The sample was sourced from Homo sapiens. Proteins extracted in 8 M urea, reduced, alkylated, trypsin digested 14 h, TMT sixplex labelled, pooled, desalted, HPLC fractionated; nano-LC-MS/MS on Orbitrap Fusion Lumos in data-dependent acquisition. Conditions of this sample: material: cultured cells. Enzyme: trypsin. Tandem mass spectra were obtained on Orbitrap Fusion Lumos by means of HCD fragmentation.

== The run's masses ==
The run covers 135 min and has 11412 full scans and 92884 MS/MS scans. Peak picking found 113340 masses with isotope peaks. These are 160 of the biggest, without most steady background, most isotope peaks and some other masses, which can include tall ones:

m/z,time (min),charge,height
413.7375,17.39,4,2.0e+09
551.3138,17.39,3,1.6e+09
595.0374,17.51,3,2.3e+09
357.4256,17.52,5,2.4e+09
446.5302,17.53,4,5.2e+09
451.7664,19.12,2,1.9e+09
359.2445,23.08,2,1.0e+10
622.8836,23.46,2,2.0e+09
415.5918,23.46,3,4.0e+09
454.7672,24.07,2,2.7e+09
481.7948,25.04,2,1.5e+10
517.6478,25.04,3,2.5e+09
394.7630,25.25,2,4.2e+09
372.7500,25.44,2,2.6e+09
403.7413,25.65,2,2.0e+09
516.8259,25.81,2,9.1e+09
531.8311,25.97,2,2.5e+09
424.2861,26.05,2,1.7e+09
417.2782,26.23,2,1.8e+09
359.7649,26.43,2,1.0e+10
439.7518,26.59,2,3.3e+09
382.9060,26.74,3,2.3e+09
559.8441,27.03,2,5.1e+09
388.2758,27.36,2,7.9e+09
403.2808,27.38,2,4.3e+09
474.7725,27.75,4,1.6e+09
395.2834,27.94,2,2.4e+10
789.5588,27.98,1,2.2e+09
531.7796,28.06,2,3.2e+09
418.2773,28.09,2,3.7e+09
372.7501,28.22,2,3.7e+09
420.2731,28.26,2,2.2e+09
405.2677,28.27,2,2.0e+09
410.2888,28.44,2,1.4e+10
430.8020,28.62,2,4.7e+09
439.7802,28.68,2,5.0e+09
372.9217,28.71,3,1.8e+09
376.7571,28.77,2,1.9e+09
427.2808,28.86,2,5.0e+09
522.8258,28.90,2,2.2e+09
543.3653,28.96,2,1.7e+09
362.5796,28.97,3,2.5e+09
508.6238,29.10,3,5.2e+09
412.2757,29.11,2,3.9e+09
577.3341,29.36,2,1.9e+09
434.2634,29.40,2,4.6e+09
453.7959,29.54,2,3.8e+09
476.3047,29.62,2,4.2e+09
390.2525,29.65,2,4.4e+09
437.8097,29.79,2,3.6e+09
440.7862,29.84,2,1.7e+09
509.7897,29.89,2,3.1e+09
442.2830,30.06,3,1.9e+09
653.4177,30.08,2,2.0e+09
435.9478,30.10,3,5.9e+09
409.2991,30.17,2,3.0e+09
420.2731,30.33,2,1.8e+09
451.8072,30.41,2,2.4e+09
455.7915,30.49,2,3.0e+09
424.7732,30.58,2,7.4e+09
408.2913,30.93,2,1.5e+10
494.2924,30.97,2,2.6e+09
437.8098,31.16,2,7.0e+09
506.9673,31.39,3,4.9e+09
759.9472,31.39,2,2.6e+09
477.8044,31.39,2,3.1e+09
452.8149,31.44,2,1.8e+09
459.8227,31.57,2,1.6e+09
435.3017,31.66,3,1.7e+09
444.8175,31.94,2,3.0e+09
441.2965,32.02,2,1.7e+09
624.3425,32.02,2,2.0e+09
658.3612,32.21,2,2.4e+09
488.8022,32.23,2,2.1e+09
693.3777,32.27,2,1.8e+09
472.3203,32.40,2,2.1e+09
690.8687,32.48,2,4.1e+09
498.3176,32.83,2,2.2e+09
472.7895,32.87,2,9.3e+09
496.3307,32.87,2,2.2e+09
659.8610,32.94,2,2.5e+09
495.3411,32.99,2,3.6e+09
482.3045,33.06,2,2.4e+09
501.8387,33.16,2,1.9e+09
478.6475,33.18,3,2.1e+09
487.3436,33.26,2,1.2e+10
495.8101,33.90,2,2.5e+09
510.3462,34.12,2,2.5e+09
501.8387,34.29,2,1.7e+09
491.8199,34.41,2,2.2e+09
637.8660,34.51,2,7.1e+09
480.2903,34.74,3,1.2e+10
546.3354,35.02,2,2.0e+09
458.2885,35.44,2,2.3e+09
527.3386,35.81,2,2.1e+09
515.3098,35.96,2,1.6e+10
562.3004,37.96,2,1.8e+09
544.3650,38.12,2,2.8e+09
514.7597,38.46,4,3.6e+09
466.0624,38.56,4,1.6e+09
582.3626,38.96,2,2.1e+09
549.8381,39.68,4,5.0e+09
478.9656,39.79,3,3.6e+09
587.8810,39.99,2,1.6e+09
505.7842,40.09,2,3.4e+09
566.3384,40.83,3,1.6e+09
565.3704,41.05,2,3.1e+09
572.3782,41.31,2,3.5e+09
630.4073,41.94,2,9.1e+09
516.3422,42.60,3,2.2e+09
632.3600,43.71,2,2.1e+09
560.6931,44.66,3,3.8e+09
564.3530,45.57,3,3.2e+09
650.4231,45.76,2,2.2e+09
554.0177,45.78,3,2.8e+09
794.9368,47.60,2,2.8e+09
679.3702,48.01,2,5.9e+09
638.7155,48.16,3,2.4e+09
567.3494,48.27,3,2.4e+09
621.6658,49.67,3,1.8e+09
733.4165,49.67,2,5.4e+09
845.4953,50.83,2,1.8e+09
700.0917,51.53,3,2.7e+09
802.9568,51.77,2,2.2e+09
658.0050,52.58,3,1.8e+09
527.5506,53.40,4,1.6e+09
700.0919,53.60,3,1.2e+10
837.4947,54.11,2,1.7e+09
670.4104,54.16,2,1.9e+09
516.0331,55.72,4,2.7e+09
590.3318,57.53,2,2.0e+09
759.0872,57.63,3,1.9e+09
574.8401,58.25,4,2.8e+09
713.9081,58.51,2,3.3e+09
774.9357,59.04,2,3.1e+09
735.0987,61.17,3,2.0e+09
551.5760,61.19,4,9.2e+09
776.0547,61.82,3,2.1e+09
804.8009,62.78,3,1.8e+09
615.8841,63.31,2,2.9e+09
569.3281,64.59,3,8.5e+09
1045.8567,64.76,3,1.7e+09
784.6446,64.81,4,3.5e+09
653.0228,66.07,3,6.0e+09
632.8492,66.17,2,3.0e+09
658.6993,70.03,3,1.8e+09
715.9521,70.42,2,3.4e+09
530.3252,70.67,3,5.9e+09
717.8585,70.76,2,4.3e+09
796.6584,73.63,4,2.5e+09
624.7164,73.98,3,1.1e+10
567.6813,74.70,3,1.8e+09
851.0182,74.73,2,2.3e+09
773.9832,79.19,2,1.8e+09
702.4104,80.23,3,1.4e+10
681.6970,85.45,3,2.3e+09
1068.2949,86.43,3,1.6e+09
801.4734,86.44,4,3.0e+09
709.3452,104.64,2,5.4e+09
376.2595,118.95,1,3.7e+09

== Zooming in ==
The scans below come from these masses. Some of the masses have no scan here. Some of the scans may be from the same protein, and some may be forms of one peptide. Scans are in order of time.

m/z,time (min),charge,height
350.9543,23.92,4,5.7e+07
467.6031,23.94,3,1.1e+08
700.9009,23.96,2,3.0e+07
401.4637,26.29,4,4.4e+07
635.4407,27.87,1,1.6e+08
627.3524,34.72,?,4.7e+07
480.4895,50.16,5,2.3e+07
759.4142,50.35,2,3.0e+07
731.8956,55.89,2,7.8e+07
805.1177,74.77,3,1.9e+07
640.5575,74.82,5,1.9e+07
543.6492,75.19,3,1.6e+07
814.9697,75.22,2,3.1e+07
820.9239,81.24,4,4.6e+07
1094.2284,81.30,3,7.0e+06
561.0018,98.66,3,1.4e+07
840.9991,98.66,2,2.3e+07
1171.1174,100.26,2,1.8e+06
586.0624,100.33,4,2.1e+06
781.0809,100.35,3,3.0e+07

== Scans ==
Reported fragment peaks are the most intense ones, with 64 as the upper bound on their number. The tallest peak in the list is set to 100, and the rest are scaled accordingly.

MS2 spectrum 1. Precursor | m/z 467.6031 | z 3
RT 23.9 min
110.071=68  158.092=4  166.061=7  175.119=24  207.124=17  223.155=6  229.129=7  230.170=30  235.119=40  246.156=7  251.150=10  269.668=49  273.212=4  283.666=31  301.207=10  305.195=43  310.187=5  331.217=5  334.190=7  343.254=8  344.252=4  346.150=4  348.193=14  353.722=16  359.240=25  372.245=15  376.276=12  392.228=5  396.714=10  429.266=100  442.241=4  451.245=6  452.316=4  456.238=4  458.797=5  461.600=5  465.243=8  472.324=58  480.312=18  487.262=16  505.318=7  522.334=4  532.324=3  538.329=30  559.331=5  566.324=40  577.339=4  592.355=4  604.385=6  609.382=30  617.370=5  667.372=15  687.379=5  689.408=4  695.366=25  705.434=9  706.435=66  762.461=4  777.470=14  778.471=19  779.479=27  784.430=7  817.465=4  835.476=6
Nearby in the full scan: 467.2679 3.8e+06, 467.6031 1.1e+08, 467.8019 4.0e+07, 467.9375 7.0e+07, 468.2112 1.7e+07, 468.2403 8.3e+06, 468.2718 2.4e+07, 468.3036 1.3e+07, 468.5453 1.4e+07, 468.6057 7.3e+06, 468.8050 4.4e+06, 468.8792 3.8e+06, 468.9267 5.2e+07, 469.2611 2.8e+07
Explained peaks:
175.119 y1+
246.156 y2+
359.240 y3+
472.324 y4+
609.382 y5+
305.195 y5++
706.435 y6+
353.722 y6++
835.476 y7+
301.207 b1+
372.245 b2+
429.266 b3+
566.324 b4+
283.666 b4++
695.366 b5+
396.714 b6++
465.243 b7++
158.092 y1-NH3+
229.129 y2-NH3+
592.355 y5-NH3+
689.408 y6-NH3+
817.465 y7-H2O+
456.238 b7-H2O++
273.212 a1+
344.252 a2+
538.329 a4+
667.372 a5+
461.600 parent-H2O+++
207.124 PH-CO internal
223.155 HL-CO internal
235.119 PH internal
251.150 HL internal
532.324 PHLLA internal
110.071 imm H
230.170 intact tag
Possible sequences:
1. (tmt)-AAGHEPHLLAR (confident, 99%)
Source protein: 4-hydroxyphenylpyruvate dioxygenase-like protein (HPDL, Q96IR7)

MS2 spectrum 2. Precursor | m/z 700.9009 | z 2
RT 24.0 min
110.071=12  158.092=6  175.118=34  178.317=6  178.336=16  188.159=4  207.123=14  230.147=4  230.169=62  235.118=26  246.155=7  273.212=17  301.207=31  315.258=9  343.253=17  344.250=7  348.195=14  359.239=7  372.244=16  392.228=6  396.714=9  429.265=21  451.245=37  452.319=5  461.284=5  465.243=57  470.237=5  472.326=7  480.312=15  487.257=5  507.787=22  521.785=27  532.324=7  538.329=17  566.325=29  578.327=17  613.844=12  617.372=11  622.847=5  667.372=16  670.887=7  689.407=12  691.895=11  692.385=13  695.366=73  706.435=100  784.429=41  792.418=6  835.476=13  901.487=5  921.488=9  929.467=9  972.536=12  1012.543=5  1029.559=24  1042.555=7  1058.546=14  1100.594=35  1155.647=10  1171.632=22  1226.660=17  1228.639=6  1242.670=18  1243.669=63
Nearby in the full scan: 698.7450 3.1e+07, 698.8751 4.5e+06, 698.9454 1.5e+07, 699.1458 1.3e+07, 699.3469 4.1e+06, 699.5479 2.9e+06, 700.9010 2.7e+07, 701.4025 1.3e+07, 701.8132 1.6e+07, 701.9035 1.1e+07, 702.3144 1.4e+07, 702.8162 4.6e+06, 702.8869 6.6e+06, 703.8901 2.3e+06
The same neutral mass as scan 1, in a different charge state and at about the same time. The peaks in common include scan 1's b6++, b7++, y1+, y2+, y3+, y4+, y6+ and y7+.
Explained peaks:
175.118 y1+
246.155 y2+
359.239 y3+
472.326 y4+
706.435 y6+
835.476 y7+
972.536 y8+
1029.559 y9+
1100.594 y10+
301.207 b1+
372.244 b2+
429.265 b3+
566.325 b4+
695.366 b5+
792.418 b6+
396.714 b6++
465.243 b7++
1042.555 b8+
521.785 b8++
1155.647 b9+
578.327 b9++
613.844 b10++
158.092 y1-NH3+
689.407 y6-NH3+
273.212 a1+
344.250 a2+
538.329 a4+
667.372 a5+
691.895 parent-H2O++
692.385 parent-NH3++
207.123 PH-CO internal
235.118 PH internal
461.284 PHLL internal
532.324 PHLLA internal
110.071 imm H
230.169 intact tag
Possible sequences:
1. (tmt)-AAGHEPHLLAR (confident, 99%)
Source protein: 4-hydroxyphenylpyruvate dioxygenase-like protein (HPDL, Q96IR7)

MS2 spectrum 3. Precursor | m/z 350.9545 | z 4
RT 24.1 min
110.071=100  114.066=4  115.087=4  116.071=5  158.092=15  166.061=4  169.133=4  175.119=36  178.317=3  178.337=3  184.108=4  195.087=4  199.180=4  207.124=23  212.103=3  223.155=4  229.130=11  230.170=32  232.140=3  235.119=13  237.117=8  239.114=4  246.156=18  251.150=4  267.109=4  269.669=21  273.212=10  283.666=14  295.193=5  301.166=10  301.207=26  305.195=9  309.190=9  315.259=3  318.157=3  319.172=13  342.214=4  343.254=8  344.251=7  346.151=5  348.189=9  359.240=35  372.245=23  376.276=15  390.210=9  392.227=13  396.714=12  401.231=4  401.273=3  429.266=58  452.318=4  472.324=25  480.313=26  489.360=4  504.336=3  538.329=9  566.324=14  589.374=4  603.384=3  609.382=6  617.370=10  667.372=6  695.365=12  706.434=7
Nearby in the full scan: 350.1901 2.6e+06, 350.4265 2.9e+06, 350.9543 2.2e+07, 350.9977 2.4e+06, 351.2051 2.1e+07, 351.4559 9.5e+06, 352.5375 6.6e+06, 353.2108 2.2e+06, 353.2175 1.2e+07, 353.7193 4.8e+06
The same neutral mass as scan 1, in a different charge state and at about the same time. Shared peaks include scan 1's b6++, y1+, y2+, y3+, y4+, y5+, y5++ and y6+.
Explained peaks:
175.119 y1+
246.156 y2+
359.240 y3+
472.324 y4+
609.382 y5+
305.195 y5++
706.434 y6+
301.207 b1+
372.245 b2+
429.266 b3+
566.324 b4+
283.666 b4++
695.365 b5+
348.189 b5++
396.714 b6++
158.092 y1-NH3+
229.130 y2-NH3+
342.214 y3-NH3+
273.212 a1+
344.251 a2+
401.273 a3+
538.329 a4+
667.372 a5+
195.087 GH internal
207.124 PH-CO internal
223.155 HL-CO internal
235.119 PH internal
239.114 HE-CO internal
251.150 HL internal
267.109 HE internal
110.071 imm H
230.170 intact tag
Possible sequences:
1. (tmt)-AAGHEPHLLAR (confident, 99%)
Source protein: 4-hydroxyphenylpyruvate dioxygenase-like protein (HPDL, Q96IR7)

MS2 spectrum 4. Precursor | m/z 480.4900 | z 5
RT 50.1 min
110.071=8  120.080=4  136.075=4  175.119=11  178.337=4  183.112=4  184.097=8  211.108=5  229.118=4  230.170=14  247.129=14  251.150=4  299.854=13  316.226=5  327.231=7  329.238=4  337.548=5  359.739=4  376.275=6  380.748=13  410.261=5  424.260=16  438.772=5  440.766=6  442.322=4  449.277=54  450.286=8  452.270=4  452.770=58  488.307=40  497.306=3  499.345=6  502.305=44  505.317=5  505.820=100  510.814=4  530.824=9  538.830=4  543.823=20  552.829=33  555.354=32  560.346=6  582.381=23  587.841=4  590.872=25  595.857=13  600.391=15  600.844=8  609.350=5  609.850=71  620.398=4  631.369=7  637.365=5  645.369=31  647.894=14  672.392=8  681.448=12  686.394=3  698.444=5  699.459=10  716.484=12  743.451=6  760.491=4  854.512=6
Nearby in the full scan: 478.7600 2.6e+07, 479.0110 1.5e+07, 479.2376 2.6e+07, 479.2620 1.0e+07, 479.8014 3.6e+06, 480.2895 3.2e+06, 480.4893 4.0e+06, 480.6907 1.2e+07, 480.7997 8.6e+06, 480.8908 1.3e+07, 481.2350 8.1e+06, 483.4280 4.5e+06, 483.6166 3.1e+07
Explained peaks:
175.119 y1+
316.226 y3++
760.491 y4+
380.748 y4++
449.277 y5++
299.854 y5+++
505.820 y6++
337.548 y6+++
555.354 y7++
590.872 y8++
647.894 y9++
359.739 b2++
424.260 b3++
452.770 b4++
502.305 b5++
552.829 b6++
609.850 b7++
645.369 b8++
440.766 y5-NH3++
497.306 y6-NH3++
543.823 b6-H2O++
600.844 b7-H2O++
686.394 b9-NH3++
211.108 EV-H2O internal
229.118 EV internal
251.150 LH internal
110.071 imm H
230.170 intact tag
Possible sequences:
1. (tmt)-K(tmt)MEGVTNAVLHEVK(tmt)R (confident, 99%)
Source protein: Alpha-ketoglutarate-dependent dioxygenase FTO (FTO, Q9C0B1)

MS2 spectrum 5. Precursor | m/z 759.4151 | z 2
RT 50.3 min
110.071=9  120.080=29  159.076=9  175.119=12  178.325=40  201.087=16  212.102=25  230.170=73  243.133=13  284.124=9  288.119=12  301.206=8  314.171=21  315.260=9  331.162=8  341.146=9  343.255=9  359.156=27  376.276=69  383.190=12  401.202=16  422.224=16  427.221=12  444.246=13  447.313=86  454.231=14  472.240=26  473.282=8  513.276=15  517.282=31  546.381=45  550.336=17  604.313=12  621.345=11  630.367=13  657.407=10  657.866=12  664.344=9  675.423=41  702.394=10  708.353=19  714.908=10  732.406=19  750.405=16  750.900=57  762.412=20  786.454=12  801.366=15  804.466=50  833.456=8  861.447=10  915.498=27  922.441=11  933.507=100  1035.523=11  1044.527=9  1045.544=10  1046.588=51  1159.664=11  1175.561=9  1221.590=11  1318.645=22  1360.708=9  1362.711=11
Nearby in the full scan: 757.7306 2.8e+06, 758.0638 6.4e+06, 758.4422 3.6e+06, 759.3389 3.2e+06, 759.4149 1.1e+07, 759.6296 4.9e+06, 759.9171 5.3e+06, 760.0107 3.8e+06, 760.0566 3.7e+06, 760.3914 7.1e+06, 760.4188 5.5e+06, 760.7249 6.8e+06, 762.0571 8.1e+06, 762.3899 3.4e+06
Explained peaks:
376.276 y1+
447.313 y2+
546.381 y3+
675.423 y4+
804.466 y5+
933.507 y6+
1046.588 y7+
159.076 b2+
359.156 b4+
472.240 b5+
657.407 y4-H2O+
786.454 y5-H2O+
915.498 y6-H2O+
212.102 b3-H2O+
341.146 b4-H2O+
454.231 b5-H2O+
331.162 a4+
444.246 a5+
750.405 parent-H2O++
750.900 parent-NH3++
201.087 AE internal
243.133 EL internal
288.119 SAE internal
314.171 AEL internal
401.202 SAEL internal
230.170 intact tag
Possible sequences:
1. ASAELIEEEVAK(tmt) (confident, 99%)
Source protein: Histidine--tRNA ligase, cytoplasmic (HARS1, P12081)

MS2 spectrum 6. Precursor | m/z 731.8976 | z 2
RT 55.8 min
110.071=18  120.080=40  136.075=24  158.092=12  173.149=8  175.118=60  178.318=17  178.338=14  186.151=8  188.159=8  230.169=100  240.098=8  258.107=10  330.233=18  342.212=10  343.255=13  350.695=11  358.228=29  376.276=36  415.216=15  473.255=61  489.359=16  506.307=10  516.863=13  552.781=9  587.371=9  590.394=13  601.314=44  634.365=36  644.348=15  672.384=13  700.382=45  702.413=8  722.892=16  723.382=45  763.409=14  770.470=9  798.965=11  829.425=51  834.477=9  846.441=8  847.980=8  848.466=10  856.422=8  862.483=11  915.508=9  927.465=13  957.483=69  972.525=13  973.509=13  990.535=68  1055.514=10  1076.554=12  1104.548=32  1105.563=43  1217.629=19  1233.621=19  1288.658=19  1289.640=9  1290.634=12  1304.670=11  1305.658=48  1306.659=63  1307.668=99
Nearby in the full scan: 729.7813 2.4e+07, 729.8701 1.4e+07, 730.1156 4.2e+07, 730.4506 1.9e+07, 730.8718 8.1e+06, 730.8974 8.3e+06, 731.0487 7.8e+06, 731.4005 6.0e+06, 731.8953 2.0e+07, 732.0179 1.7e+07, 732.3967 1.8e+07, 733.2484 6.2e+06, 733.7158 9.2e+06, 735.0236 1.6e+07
Explained peaks:
175.118 y1+
506.307 y4+
634.365 y5+
763.409 y6+
862.483 y7+
990.535 y8+
1105.563 y9+
358.228 b1+
473.255 b2+
601.314 b3+
700.382 b4+
829.425 b5+
957.483 b6+
1104.548 b7+
1217.629 b8+
158.092 y1-NH3+
342.212 y3-NH3+
972.525 y8-H2O+
973.509 y8-NH3+
330.233 a1+
672.384 a4+
1076.554 a7+
722.892 parent-H2O++
723.382 parent-NH3++
240.098 EQ-H2O internal
258.107 EQ internal
120.080 imm F
230.169 intact tag
Possible sequences:
1. (tmt)-QDQVEQFLAR (confident, 99%)
Source protein: 4-hydroxyphenylpyruvate dioxygenase-like protein (HPDL, Q96IR7)

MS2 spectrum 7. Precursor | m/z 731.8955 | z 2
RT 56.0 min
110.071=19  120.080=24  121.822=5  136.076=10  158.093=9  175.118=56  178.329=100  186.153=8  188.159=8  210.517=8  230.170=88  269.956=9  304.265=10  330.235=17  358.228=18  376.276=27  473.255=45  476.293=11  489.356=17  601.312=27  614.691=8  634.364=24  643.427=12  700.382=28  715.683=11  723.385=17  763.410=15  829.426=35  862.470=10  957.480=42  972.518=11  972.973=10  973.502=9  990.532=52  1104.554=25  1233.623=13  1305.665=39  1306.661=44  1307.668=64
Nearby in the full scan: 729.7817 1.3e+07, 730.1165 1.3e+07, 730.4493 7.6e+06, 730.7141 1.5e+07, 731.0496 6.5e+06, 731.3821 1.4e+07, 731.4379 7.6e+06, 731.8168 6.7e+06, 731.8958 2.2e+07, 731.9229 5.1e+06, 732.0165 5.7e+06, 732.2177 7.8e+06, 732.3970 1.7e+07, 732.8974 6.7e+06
Same precursor as scan 6 and at about the same time. Recurring here: that scan's b5+, b6+, b7+, y1+, y5+, y6+, y7+ and y8+.
Explained peaks:
175.118 y1+
634.364 y5+
763.410 y6+
862.470 y7+
990.532 y8+
358.228 b1+
473.255 b2+
601.312 b3+
700.382 b4+
829.426 b5+
957.480 b6+
1104.554 b7+
158.093 y1-NH3+
972.518 y8-H2O+
973.502 y8-NH3+
330.235 a1+
723.385 parent-NH3++
120.080 imm F
230.170 intact tag
Possible sequences:
1. (tmt)-QDQVEQFLAR (confident, 99%)
Source protein: 4-hydroxyphenylpyruvate dioxygenase-like protein (HPDL, Q96IR7)

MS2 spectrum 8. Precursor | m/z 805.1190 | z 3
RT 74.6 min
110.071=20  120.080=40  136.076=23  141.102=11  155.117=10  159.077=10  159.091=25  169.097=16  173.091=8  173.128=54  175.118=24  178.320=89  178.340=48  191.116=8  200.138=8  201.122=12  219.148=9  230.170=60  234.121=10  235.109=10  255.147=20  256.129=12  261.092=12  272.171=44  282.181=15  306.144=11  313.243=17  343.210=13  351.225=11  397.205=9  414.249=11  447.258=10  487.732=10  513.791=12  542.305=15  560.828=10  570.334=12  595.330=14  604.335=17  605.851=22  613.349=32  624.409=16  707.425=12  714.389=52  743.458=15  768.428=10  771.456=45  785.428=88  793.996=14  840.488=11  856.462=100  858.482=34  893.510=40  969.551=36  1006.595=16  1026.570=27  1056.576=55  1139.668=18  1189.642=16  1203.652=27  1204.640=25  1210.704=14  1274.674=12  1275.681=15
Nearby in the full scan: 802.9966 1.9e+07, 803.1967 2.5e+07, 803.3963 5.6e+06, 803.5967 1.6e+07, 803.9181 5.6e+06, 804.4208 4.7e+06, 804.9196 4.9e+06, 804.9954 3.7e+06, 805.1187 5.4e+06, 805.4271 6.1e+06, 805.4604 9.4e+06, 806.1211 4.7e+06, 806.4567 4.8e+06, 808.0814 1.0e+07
Explained peaks:
175.118 y1+
272.171 y2+
343.210 y3+
414.249 y4+
542.305 y5+
613.349 y6+
714.389 y7+
785.428 y8+
856.462 y9+
969.551 y10+
1056.576 y11+
1203.652 y12+
1274.674 y13+
771.456 b5+
858.482 b6+
1026.570 b8+
513.791 b8++
1139.668 b9+
570.334 b9++
1210.704 b10+
605.851 b10++
255.147 y2-NH3+
840.488 b6-H2O+
159.077 a2+
743.458 a5+
141.102 PA-CO internal
169.097 PA internal
173.091 AT internal
173.128 SL-CO internal
201.122 SL internal
235.109 FS internal
256.129 SPA internal
282.181 PAL internal
306.144 AFS internal
120.080 imm F
230.170 intact tag
1275.681 y13+ M+1
Possible sequences:
1. DANIK(tmt)SPALAFSLAATAQAAPR (confident, 99%)
Source protein: KH domain-containing RNA-binding protein QKI (QKI, Q96PU8)

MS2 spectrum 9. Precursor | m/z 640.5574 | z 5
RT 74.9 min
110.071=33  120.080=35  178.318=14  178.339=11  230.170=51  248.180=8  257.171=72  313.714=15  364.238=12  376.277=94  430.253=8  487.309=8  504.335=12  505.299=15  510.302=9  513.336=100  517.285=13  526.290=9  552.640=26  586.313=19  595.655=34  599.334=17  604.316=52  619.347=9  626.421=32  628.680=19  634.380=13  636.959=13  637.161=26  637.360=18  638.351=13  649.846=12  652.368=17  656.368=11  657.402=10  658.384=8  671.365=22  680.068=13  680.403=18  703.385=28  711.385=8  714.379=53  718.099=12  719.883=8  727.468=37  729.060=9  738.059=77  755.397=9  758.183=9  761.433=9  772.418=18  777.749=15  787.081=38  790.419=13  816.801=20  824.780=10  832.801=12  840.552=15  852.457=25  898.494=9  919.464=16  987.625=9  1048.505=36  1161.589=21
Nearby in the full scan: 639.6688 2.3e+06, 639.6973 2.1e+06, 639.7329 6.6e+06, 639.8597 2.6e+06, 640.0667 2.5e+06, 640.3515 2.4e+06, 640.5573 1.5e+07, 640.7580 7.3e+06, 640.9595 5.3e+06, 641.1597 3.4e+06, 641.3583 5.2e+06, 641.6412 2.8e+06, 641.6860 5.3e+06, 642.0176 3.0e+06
Explained peaks:
376.277 y1+
513.336 y2+
257.171 y2++
626.421 y3+
313.714 y3++
727.468 y4+
364.238 y4++
840.552 y5+
987.625 y6+
658.384 y9++
634.380 y12+++
680.068 y13+++
832.801 y17+++
430.253 b2+
517.285 b3+
604.316 b4+
703.385 b5+
790.419 b6+
919.464 b7+
1048.505 b8+
1161.589 b9+
552.640 b11+++
595.655 b12+++
628.680 b13+++
671.365 b14+++
714.379 b15+++
738.059 b16+++
787.081 b17+++
824.780 b18+++
636.959 parent-H2O^5
637.161 parent-NH3^5
487.309 K(tmt)E internal
110.071 imm H
120.080 imm F
230.170 intact tag
637.360 parent-NH3^5 M+1
680.403 y13+++ M+1
Possible sequences:
1. (tmt)-EASSVSEELHK(tmt)EVQEAFLTLHK(tmt) (confident, 99%)
Source protein: Alpha-ketoglutarate-dependent dioxygenase FTO (FTO, Q9C0B1)

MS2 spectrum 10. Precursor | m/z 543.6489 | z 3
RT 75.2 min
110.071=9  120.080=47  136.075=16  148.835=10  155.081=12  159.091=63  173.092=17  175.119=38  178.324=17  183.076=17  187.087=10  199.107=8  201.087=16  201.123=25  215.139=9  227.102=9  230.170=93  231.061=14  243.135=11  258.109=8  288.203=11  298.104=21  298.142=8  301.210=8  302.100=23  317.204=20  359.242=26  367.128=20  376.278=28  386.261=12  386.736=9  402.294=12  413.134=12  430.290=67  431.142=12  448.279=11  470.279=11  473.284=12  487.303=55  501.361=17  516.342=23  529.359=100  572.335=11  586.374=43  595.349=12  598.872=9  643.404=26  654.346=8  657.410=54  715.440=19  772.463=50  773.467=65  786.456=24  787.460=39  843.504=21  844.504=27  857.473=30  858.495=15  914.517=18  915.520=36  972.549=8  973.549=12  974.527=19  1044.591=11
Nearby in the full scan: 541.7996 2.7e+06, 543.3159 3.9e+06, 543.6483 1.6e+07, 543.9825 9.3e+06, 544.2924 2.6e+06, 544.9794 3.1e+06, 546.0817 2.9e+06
Explained peaks:
175.119 y1+
288.203 y2+
359.242 y3+
487.303 y4+
586.374 y5+
657.410 y6+
786.456 y7+
857.473 y8+
914.517 y9+
317.204 b1+
430.290 b2+
529.359 b3+
715.440 b4+
772.463 b5+
843.504 b6+
972.549 b7+
470.279 y4-NH3+
402.294 a2+
501.361 a3+
173.092 AE-CO internal
183.076 AE-H2O internal
201.087 AE internal
258.109 GAE internal
159.091 imm W
230.170 intact tag
Possible sequences:
1. (tmt)-SLVWGAEAVQALR (confident, 99%)
Source protein: tRNA-splicing endonuclease subunit Sen34 (TSEN34, Q9BSV6)

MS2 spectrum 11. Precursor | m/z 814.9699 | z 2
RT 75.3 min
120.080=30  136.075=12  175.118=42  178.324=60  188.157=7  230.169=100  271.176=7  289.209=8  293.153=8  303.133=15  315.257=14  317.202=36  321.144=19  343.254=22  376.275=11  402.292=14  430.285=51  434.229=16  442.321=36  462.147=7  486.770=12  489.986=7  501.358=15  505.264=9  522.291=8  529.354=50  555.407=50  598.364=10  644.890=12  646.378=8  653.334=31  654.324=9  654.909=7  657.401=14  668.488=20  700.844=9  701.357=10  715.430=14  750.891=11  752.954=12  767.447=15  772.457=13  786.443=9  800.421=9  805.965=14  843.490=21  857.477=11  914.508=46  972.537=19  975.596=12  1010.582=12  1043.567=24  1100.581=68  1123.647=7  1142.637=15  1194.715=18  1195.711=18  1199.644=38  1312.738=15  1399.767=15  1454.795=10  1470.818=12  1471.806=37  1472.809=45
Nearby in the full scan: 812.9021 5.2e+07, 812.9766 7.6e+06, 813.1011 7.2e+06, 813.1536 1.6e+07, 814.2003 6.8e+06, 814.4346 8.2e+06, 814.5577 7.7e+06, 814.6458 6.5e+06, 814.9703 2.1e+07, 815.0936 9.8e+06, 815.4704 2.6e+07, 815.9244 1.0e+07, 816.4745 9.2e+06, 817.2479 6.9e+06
The same neutral mass as scan 10, in a different charge state and at about the same time. The peaks in common include that scan's b5+, b6+, b7+, y1+, y6+, y7+, y8+ and y9+.
Explained peaks:
175.118 y1+
657.401 y6+
786.443 y7+
857.477 y8+
914.508 y9+
1100.581 y10+
1199.644 y11+
1312.738 y12+
317.202 b1+
430.285 b2+
529.354 b3+
715.430 b4+
772.457 b5+
843.490 b6+
972.537 b7+
1043.567 b8+
1142.637 b9+
271.176 y2-NH3+
289.209 a1+
402.292 a2+
501.358 a3+
805.965 parent-H2O++
230.169 intact tag
Possible sequences:
1. (tmt)-SLVWGAEAVQALR (confident, 99%)
Source protein: tRNA-splicing endonuclease subunit Sen34 (TSEN34, Q9BSV6)

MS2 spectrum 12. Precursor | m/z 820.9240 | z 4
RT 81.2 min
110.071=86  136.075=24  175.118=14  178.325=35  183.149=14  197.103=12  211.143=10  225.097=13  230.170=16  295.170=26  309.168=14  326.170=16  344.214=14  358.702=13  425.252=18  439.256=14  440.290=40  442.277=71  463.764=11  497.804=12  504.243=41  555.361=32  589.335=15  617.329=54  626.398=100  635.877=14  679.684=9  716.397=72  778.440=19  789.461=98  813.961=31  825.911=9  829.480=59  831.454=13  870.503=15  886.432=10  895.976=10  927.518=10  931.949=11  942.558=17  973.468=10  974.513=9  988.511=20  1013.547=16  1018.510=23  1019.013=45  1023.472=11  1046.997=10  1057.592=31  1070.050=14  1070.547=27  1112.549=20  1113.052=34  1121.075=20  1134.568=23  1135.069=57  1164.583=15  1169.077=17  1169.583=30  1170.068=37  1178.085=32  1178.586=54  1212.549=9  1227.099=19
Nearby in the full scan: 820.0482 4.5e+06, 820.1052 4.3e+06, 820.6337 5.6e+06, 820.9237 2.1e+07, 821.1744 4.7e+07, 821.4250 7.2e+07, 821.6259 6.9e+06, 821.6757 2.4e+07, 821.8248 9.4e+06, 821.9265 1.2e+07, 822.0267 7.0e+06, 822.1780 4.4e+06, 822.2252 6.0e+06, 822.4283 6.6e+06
Explained peaks:
175.118 y1+
442.277 y4+
555.361 y5+
626.398 y6+
789.461 y7+
463.764 y8++
1013.547 y9+
1018.510 y16++
1112.549 y18++
1170.068 y19++
344.214 b1+
504.243 b2+
617.329 b3+
716.397 b4+
829.480 b5+
942.558 b6+
1057.592 b7+
831.454 b12++
988.511 b14++
1070.050 b15++
1134.568 b16++
1178.085 b17++
425.252 y4-NH3+
1169.077 b17-H2O++
589.335 a3+
183.149 LP-CO internal
197.103 SH-CO internal
211.143 LP internal
225.097 SH internal
110.071 imm H
136.075 imm Y
230.170 intact tag
1019.013 y16++ M+1
1070.547 b15++ M+1
1113.052 y18++ M+1
1135.069 b16++ M+1
1169.583 b17-H2O++ M+1
1178.586 b17++ M+1
Possible sequences:
1. (tmt)-NC(cam)IVLIDSTPYRQWYESHYALPLGR (confident, 99%)
Source protein: Small ribosomal subunit protein eS8 (RPS8, P62241)

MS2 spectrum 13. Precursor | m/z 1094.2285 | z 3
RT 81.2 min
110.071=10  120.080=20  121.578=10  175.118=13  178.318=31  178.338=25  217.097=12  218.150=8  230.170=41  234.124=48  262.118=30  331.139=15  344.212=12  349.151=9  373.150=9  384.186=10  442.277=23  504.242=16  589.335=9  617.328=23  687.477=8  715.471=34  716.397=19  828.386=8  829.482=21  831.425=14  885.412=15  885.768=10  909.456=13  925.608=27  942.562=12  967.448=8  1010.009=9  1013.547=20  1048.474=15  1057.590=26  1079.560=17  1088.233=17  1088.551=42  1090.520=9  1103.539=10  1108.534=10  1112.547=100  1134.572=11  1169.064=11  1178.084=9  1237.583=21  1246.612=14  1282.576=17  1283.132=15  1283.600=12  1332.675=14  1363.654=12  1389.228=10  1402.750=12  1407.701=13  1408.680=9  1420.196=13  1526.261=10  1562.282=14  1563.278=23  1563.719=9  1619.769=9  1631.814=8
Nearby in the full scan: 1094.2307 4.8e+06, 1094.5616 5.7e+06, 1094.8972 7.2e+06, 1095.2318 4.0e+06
The same neutral mass as scan 12, at another charge and at about the same time. Shared peaks include that scan's b6+, b7+, b16++, b17++, y1+, y4+, y9+ and y18++.
Explained peaks:
175.118 y1+
442.277 y4+
1013.547 y9+
1619.769 y13+
1112.547 y18++
1283.132 y21++
1332.675 y22++
1389.228 y23++
344.212 b1+
504.242 b2+
617.328 b3+
716.397 b4+
829.482 b5+
942.562 b6+
1057.590 b7+
1134.572 b16++
1178.084 b17++
1246.612 b18++
1363.654 b20++
1420.196 b21++
1010.009 y16-NH3++
1103.539 y18-H2O++
1169.064 b17-H2O++
589.335 a3+
1088.233 parent-H2O+++
1088.551 parent-NH3+++
110.071 imm H
230.170 intact tag
Possible sequences:
1. (tmt)-NC(cam)IVLIDSTPYRQWYESHYALPLGR (confident, 99%)
Source protein: Small ribosomal subunit protein eS8 (RPS8, P62241)

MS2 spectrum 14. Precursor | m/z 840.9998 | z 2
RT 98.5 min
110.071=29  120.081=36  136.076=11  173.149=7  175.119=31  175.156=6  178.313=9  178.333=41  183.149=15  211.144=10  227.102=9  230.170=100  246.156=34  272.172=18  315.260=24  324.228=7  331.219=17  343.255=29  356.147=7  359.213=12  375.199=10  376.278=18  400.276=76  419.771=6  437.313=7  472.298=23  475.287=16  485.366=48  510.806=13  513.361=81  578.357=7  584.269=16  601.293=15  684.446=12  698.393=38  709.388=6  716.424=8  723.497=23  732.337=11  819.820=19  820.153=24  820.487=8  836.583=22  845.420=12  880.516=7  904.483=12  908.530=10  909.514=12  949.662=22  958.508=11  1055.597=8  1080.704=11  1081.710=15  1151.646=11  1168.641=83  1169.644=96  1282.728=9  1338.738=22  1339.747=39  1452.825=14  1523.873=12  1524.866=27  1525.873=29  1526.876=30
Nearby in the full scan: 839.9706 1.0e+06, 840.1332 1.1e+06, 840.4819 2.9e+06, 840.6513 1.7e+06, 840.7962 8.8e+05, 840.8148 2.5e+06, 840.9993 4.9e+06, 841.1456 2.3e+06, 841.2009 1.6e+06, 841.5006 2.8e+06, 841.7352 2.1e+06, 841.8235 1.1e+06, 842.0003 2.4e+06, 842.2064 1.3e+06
Explained peaks:
175.119 y1+
246.156 y2+
375.199 y3+
601.293 y5+
732.337 y6+
845.420 y7+
958.508 y8+
1168.641 y10+
1338.738 y12+
343.255 b1+
400.276 b2+
513.361 b3+
723.497 b5+
836.583 b6+
949.662 b7+
1080.704 b8+
584.269 y5-NH3+
315.260 a1+
485.366 a3+
324.228 LPL internal
356.147 PEE internal
437.313 LPLL internal
230.170 intact tag
1169.644 y10+ M+1
Possible sequences:
1. (tmt)-LGLPLLLMPEEAR (confident, 99%)
Source protein: tRNA-splicing endonuclease subunit Sen34 (TSEN34, Q9BSV6)

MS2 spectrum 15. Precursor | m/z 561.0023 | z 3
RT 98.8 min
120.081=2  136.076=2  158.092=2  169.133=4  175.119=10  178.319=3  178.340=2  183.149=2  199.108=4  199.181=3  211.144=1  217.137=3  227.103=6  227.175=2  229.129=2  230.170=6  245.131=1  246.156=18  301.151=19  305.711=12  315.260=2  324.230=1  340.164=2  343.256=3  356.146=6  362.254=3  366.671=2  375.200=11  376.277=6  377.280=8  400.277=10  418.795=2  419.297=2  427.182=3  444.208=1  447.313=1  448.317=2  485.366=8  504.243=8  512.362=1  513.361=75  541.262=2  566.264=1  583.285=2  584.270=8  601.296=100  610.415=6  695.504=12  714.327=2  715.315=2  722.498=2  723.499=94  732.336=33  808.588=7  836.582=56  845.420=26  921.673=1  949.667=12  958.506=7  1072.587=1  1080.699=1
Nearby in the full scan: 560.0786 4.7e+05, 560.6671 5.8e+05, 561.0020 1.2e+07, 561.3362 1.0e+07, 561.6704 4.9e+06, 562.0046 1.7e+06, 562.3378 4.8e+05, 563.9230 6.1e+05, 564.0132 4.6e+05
The same neutral mass as scan 14, at another charge and at about the same time. Recurring here: scan 14's b8+, y1+, y2+, y3+, y5+, y6+, y7+ and y8+.
Explained peaks:
175.119 y1+
246.156 y2+
375.200 y3+
504.243 y4+
601.296 y5+
301.151 y5++
732.336 y6+
366.671 y6++
845.420 y7+
958.506 y8+
343.256 b1+
400.277 b2+
513.361 b3+
610.415 b4+
723.499 b5+
836.582 b6+
949.667 b7+
1080.699 b8+
158.092 y1-NH3+
229.129 y2-NH3+
583.285 y5-H2O+
584.270 y5-NH3+
714.327 y6-H2O+
715.315 y6-NH3+
315.260 a1+
485.366 a3+
695.504 a5+
808.588 a6+
921.673 a7+
183.149 LP-CO internal
199.108 PE-CO internal
199.181 LL-CO internal
211.144 LP internal
217.137 LM-CO internal
227.103 PE internal
227.175 LL internal
245.131 LM internal
324.230 LPL internal
356.146 PEE internal
427.182 PEEA internal
230.170 intact tag
Possible sequences:
1. (tmt)-LGLPLLLMPEEAR (confident, 99%)
Source protein: tRNA-splicing endonuclease subunit Sen34 (TSEN34, Q9BSV6)

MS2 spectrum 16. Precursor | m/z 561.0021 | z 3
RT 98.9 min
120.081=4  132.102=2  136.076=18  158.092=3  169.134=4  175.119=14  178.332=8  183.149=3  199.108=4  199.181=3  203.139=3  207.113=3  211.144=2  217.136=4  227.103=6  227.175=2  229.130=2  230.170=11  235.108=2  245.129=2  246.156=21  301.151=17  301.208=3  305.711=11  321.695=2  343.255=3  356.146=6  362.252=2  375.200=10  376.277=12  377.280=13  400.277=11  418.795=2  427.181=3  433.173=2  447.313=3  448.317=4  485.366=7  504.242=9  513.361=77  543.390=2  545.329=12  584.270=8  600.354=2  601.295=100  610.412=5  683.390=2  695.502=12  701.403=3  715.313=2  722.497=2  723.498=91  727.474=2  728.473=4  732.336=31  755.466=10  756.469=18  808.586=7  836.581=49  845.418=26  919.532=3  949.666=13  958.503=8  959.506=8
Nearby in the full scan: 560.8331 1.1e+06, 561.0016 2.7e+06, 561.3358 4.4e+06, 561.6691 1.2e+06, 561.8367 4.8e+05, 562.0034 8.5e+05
The same neutral mass as scan 14, in a different charge state and at about the same time. Recurring here: that scan's b7+, y1+, y2+, y3+, y5+, y6+, y7+ and y8+.
Explained peaks:
175.119 y1+
246.156 y2+
375.200 y3+
504.242 y4+
601.295 y5+
301.151 y5++
732.336 y6+
845.418 y7+
958.503 y8+
343.255 b1+
400.277 b2+
513.361 b3+
610.412 b4+
723.498 b5+
836.581 b6+
949.666 b7+
158.092 y1-NH3+
229.130 y2-NH3+
584.270 y5-NH3+
715.313 y6-NH3+
485.366 a3+
695.502 a5+
808.586 a6+
183.149 LP-CO internal
199.108 PE-CO internal
199.181 LL-CO internal
211.144 LP internal
227.103 PE internal
227.175 LL internal
356.146 PEE internal
427.181 PEEA internal
230.170 intact tag
959.506 y8+ M+1
Possible sequences:
1. (tmt)-LGLPLLLMPEEAR (confident, 99%)
Source protein: tRNA-splicing endonuclease subunit Sen34 (TSEN34, Q9BSV6)

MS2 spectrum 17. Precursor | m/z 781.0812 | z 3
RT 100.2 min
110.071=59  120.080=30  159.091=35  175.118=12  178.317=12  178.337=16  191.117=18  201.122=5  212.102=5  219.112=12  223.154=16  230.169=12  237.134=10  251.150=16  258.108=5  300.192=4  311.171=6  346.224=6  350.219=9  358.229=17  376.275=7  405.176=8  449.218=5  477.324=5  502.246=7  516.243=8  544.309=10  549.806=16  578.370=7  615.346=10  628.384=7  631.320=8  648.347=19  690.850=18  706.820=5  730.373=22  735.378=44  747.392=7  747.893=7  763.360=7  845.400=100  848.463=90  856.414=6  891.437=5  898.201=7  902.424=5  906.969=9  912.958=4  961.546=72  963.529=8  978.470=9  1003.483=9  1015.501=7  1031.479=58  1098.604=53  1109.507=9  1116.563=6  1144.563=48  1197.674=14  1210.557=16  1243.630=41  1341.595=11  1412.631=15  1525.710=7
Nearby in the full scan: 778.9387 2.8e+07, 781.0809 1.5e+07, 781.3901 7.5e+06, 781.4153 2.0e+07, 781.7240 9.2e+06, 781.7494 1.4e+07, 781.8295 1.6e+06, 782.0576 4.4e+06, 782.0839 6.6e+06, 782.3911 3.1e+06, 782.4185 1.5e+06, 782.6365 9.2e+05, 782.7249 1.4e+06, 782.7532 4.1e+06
Explained peaks:
175.118 y1+
648.347 y5+
735.378 y6+
848.463 y7+
961.546 y8+
1098.604 y9+
549.806 y9++
1197.674 y10+
358.229 b1+
544.309 b2+
615.346 b3+
730.373 b4+
845.400 b5+
1031.479 b6+
1144.563 b7+
1243.630 b8+
690.850 b9++
747.392 b10++
631.320 y5-NH3+
1003.483 a6+
1116.563 a7+
201.122 IS internal
212.102 PN internal
223.154 HL-CO internal
237.134 VH internal
251.150 HL internal
311.171 PNV internal
350.219 LVH internal
110.071 imm H
159.091 imm W
230.169 intact tag
747.893 b10++ M+1
Possible sequences:
1. (tmt)-QWADDWLVHLISPNVYR (confident, 99%)
Source protein: Prostaglandin E synthase 2 (PTGES2, Q9H7Z7)

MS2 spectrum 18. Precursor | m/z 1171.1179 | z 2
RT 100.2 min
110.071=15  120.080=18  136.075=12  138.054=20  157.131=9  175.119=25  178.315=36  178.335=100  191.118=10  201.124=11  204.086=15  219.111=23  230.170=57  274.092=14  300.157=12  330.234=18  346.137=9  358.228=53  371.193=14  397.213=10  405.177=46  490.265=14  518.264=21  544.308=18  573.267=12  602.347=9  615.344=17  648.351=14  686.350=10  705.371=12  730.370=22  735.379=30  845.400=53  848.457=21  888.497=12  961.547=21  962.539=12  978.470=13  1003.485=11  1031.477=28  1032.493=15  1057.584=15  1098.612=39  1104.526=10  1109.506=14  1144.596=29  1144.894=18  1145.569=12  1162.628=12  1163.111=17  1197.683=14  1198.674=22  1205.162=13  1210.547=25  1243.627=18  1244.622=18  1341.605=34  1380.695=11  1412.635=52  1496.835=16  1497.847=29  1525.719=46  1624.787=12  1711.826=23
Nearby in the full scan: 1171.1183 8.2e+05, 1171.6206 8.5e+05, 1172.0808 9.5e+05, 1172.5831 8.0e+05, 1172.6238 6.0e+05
The same neutral mass as scan 17, at another charge and at about the same time. Recurring here: that scan's b8+, y1+, y5+, y6+, y7+, y8+, y9+ and y10+.
Explained peaks:
175.119 y1+
648.351 y5+
735.379 y6+
848.457 y7+
961.547 y8+
1098.612 y9+
1197.683 y10+
1496.835 y12+
358.228 b1+
544.308 b2+
615.344 b3+
730.370 b4+
845.400 b5+
1031.477 b6+
1243.627 b8+
1380.695 b9+
330.234 a1+
1003.485 a6+
110.071 imm H
136.075 imm Y
230.170 intact tag
1244.622 b8+ M+1
1497.847 y12+ M+1
Possible sequences:
1. (tmt)-QWADDWLVHLISPNVYR (confident, 99%)
Source protein: Prostaglandin E synthase 2 (PTGES2, Q9H7Z7)

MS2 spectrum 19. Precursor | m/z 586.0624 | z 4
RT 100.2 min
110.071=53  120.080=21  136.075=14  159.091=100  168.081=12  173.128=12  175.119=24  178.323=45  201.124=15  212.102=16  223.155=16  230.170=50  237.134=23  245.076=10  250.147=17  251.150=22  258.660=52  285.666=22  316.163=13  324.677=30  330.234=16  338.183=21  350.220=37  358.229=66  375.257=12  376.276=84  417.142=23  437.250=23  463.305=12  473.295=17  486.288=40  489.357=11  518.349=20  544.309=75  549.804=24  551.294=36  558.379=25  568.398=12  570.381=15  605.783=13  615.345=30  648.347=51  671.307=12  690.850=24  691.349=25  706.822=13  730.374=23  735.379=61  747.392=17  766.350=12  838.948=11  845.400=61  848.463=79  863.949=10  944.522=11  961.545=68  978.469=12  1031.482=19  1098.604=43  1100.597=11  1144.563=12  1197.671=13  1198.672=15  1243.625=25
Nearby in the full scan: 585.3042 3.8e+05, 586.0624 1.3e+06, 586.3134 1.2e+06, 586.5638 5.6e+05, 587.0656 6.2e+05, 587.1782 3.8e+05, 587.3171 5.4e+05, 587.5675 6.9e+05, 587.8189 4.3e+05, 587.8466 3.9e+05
The same neutral mass as scan 18, at another charge and at about the same time. Recurring here: that scan's b8+, y1+, y5+, y6+, y7+, y8+, y9+ and y10+.
Explained peaks:
175.119 y1+
338.183 y2+
437.250 y3+
551.294 y4+
648.347 y5+
324.677 y5++
735.379 y6+
848.463 y7+
961.545 y8+
1098.604 y9+
549.804 y9++
1197.671 y10+
863.949 y14++
358.229 b1+
544.309 b2+
615.345 b3+
730.374 b4+
845.400 b5+
1031.482 b6+
1144.563 b7+
1243.625 b8+
690.850 b9++
747.392 b10++
316.163 y5-NH3++
944.522 y8-NH3+
330.234 a1+
173.128 IS-CO internal
201.124 IS internal
212.102 PN internal
223.155 HL-CO internal
237.134 VH internal
251.150 HL internal
350.220 LVH internal
417.142 DDW internal
463.305 LVHL internal
110.071 imm H
136.075 imm Y
159.091 imm W
230.170 intact tag
691.349 b9++ M+1
1198.672 y10+ M+1
Possible sequences:
1. (tmt)-QWADDWLVHLISPNVYR (confident, 99%)
Source protein: Prostaglandin E synthase 2 (PTGES2, Q9H7Z7)

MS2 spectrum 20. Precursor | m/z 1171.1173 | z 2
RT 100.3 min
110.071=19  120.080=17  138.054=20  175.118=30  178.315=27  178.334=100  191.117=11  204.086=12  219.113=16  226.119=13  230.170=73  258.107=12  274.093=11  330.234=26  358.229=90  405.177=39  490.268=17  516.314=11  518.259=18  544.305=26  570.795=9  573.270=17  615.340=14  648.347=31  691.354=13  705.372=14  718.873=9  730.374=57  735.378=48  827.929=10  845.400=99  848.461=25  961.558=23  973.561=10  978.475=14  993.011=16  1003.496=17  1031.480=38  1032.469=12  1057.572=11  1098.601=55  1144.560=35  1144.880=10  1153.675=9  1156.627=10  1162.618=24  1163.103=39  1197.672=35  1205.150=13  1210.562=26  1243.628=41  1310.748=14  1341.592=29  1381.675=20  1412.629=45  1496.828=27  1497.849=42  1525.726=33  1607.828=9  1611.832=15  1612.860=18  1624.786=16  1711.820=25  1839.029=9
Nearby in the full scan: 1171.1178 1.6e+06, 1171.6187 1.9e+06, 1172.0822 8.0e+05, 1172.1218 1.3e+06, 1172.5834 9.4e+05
Same neutral mass as scan 19, at another charge and at about the same time. Shared peaks include that scan's b8+, y1+, y5+, y6+, y7+, y8+, y9+ and y10+.
Explained peaks:
175.118 y1+
648.347 y5+
735.378 y6+
848.461 y7+
961.558 y8+
1098.601 y9+
1197.672 y10+
1310.748 y11+
1496.828 y12+
358.229 b1+
544.305 b2+
615.340 b3+
730.374 b4+
845.400 b5+
1031.480 b6+
1144.560 b7+
1243.628 b8+
330.234 a1+
516.314 a2+
1162.618 parent-NH3++
110.071 imm H
230.170 intact tag
Possible sequences:
1. (tmt)-QWADDWLVHLISPNVYR (confident, 99%)
Source protein: Prostaglandin E synthase 2 (PTGES2, Q9H7Z7)

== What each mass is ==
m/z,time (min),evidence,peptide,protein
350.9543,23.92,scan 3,(tmt)-AAGHEPHLLAR,HPDL
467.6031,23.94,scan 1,(tmt)-AAGHEPHLLAR,HPDL
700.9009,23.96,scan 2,(tmt)-AAGHEPHLLAR,HPDL
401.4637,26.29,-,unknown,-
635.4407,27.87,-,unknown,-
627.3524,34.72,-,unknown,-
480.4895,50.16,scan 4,(tmt)-K(tmt)MEGVTNAVLHEVK(tmt)R,FTO
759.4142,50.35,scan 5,ASAELIEEEVAK(tmt),HARS1
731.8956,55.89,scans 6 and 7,(tmt)-QDQVEQFLAR,HPDL
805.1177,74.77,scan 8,DANIK(tmt)SPALAFSLAATAQAAPR,QKI
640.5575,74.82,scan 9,(tmt)-EASSVSEELHK(tmt)EVQEAFLTLHK(tmt),FTO
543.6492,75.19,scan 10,(tmt)-SLVWGAEAVQALR,TSEN34
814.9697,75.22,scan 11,(tmt)-SLVWGAEAVQALR,TSEN34
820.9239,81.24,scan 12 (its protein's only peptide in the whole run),(tmt)-NC(cam)IVLIDSTPYRQWYESHYALPLGR,RPS8 (rests on one peptide)
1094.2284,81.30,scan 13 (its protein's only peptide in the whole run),(tmt)-NC(cam)IVLIDSTPYRQWYESHYALPLGR,RPS8 (rests on one peptide)
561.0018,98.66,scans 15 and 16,(tmt)-LGLPLLLMPEEAR,TSEN34
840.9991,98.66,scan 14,(tmt)-LGLPLLLMPEEAR,TSEN34
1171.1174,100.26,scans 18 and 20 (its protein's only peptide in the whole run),(tmt)-QWADDWLVHLISPNVYR,PTGES2 (rests on one peptide)
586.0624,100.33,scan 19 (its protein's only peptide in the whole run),(tmt)-QWADDWLVHLISPNVYR,PTGES2 (rests on one peptide)
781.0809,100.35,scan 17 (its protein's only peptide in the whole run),(tmt)-QWADDWLVHLISPNVYR,PTGES2 (rests on one peptide)

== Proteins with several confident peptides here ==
- Scans 1, 2, 3, 6 and 7: 2 peptides of 4-hydroxyphenylpyruvate dioxygenase-like protein (HPDL, Q96IR7). These scans cover residues 241-250 and 299-309 of its 371 residues.
- Scans 4 and 9: 2 peptides of Alpha-ketoglutarate-dependent dioxygenase FTO (FTO, Q9C0B1). These scans cover residues 53-74 and 409-423 of its 505 residues.
- Scans 10, 11, 14, 15 and 16: 2 peptides of tRNA-splicing endonuclease subunit Sen34 (TSEN34, Q9BSV6). These scans cover residues 11-23 and 46-58 of its 310 residues.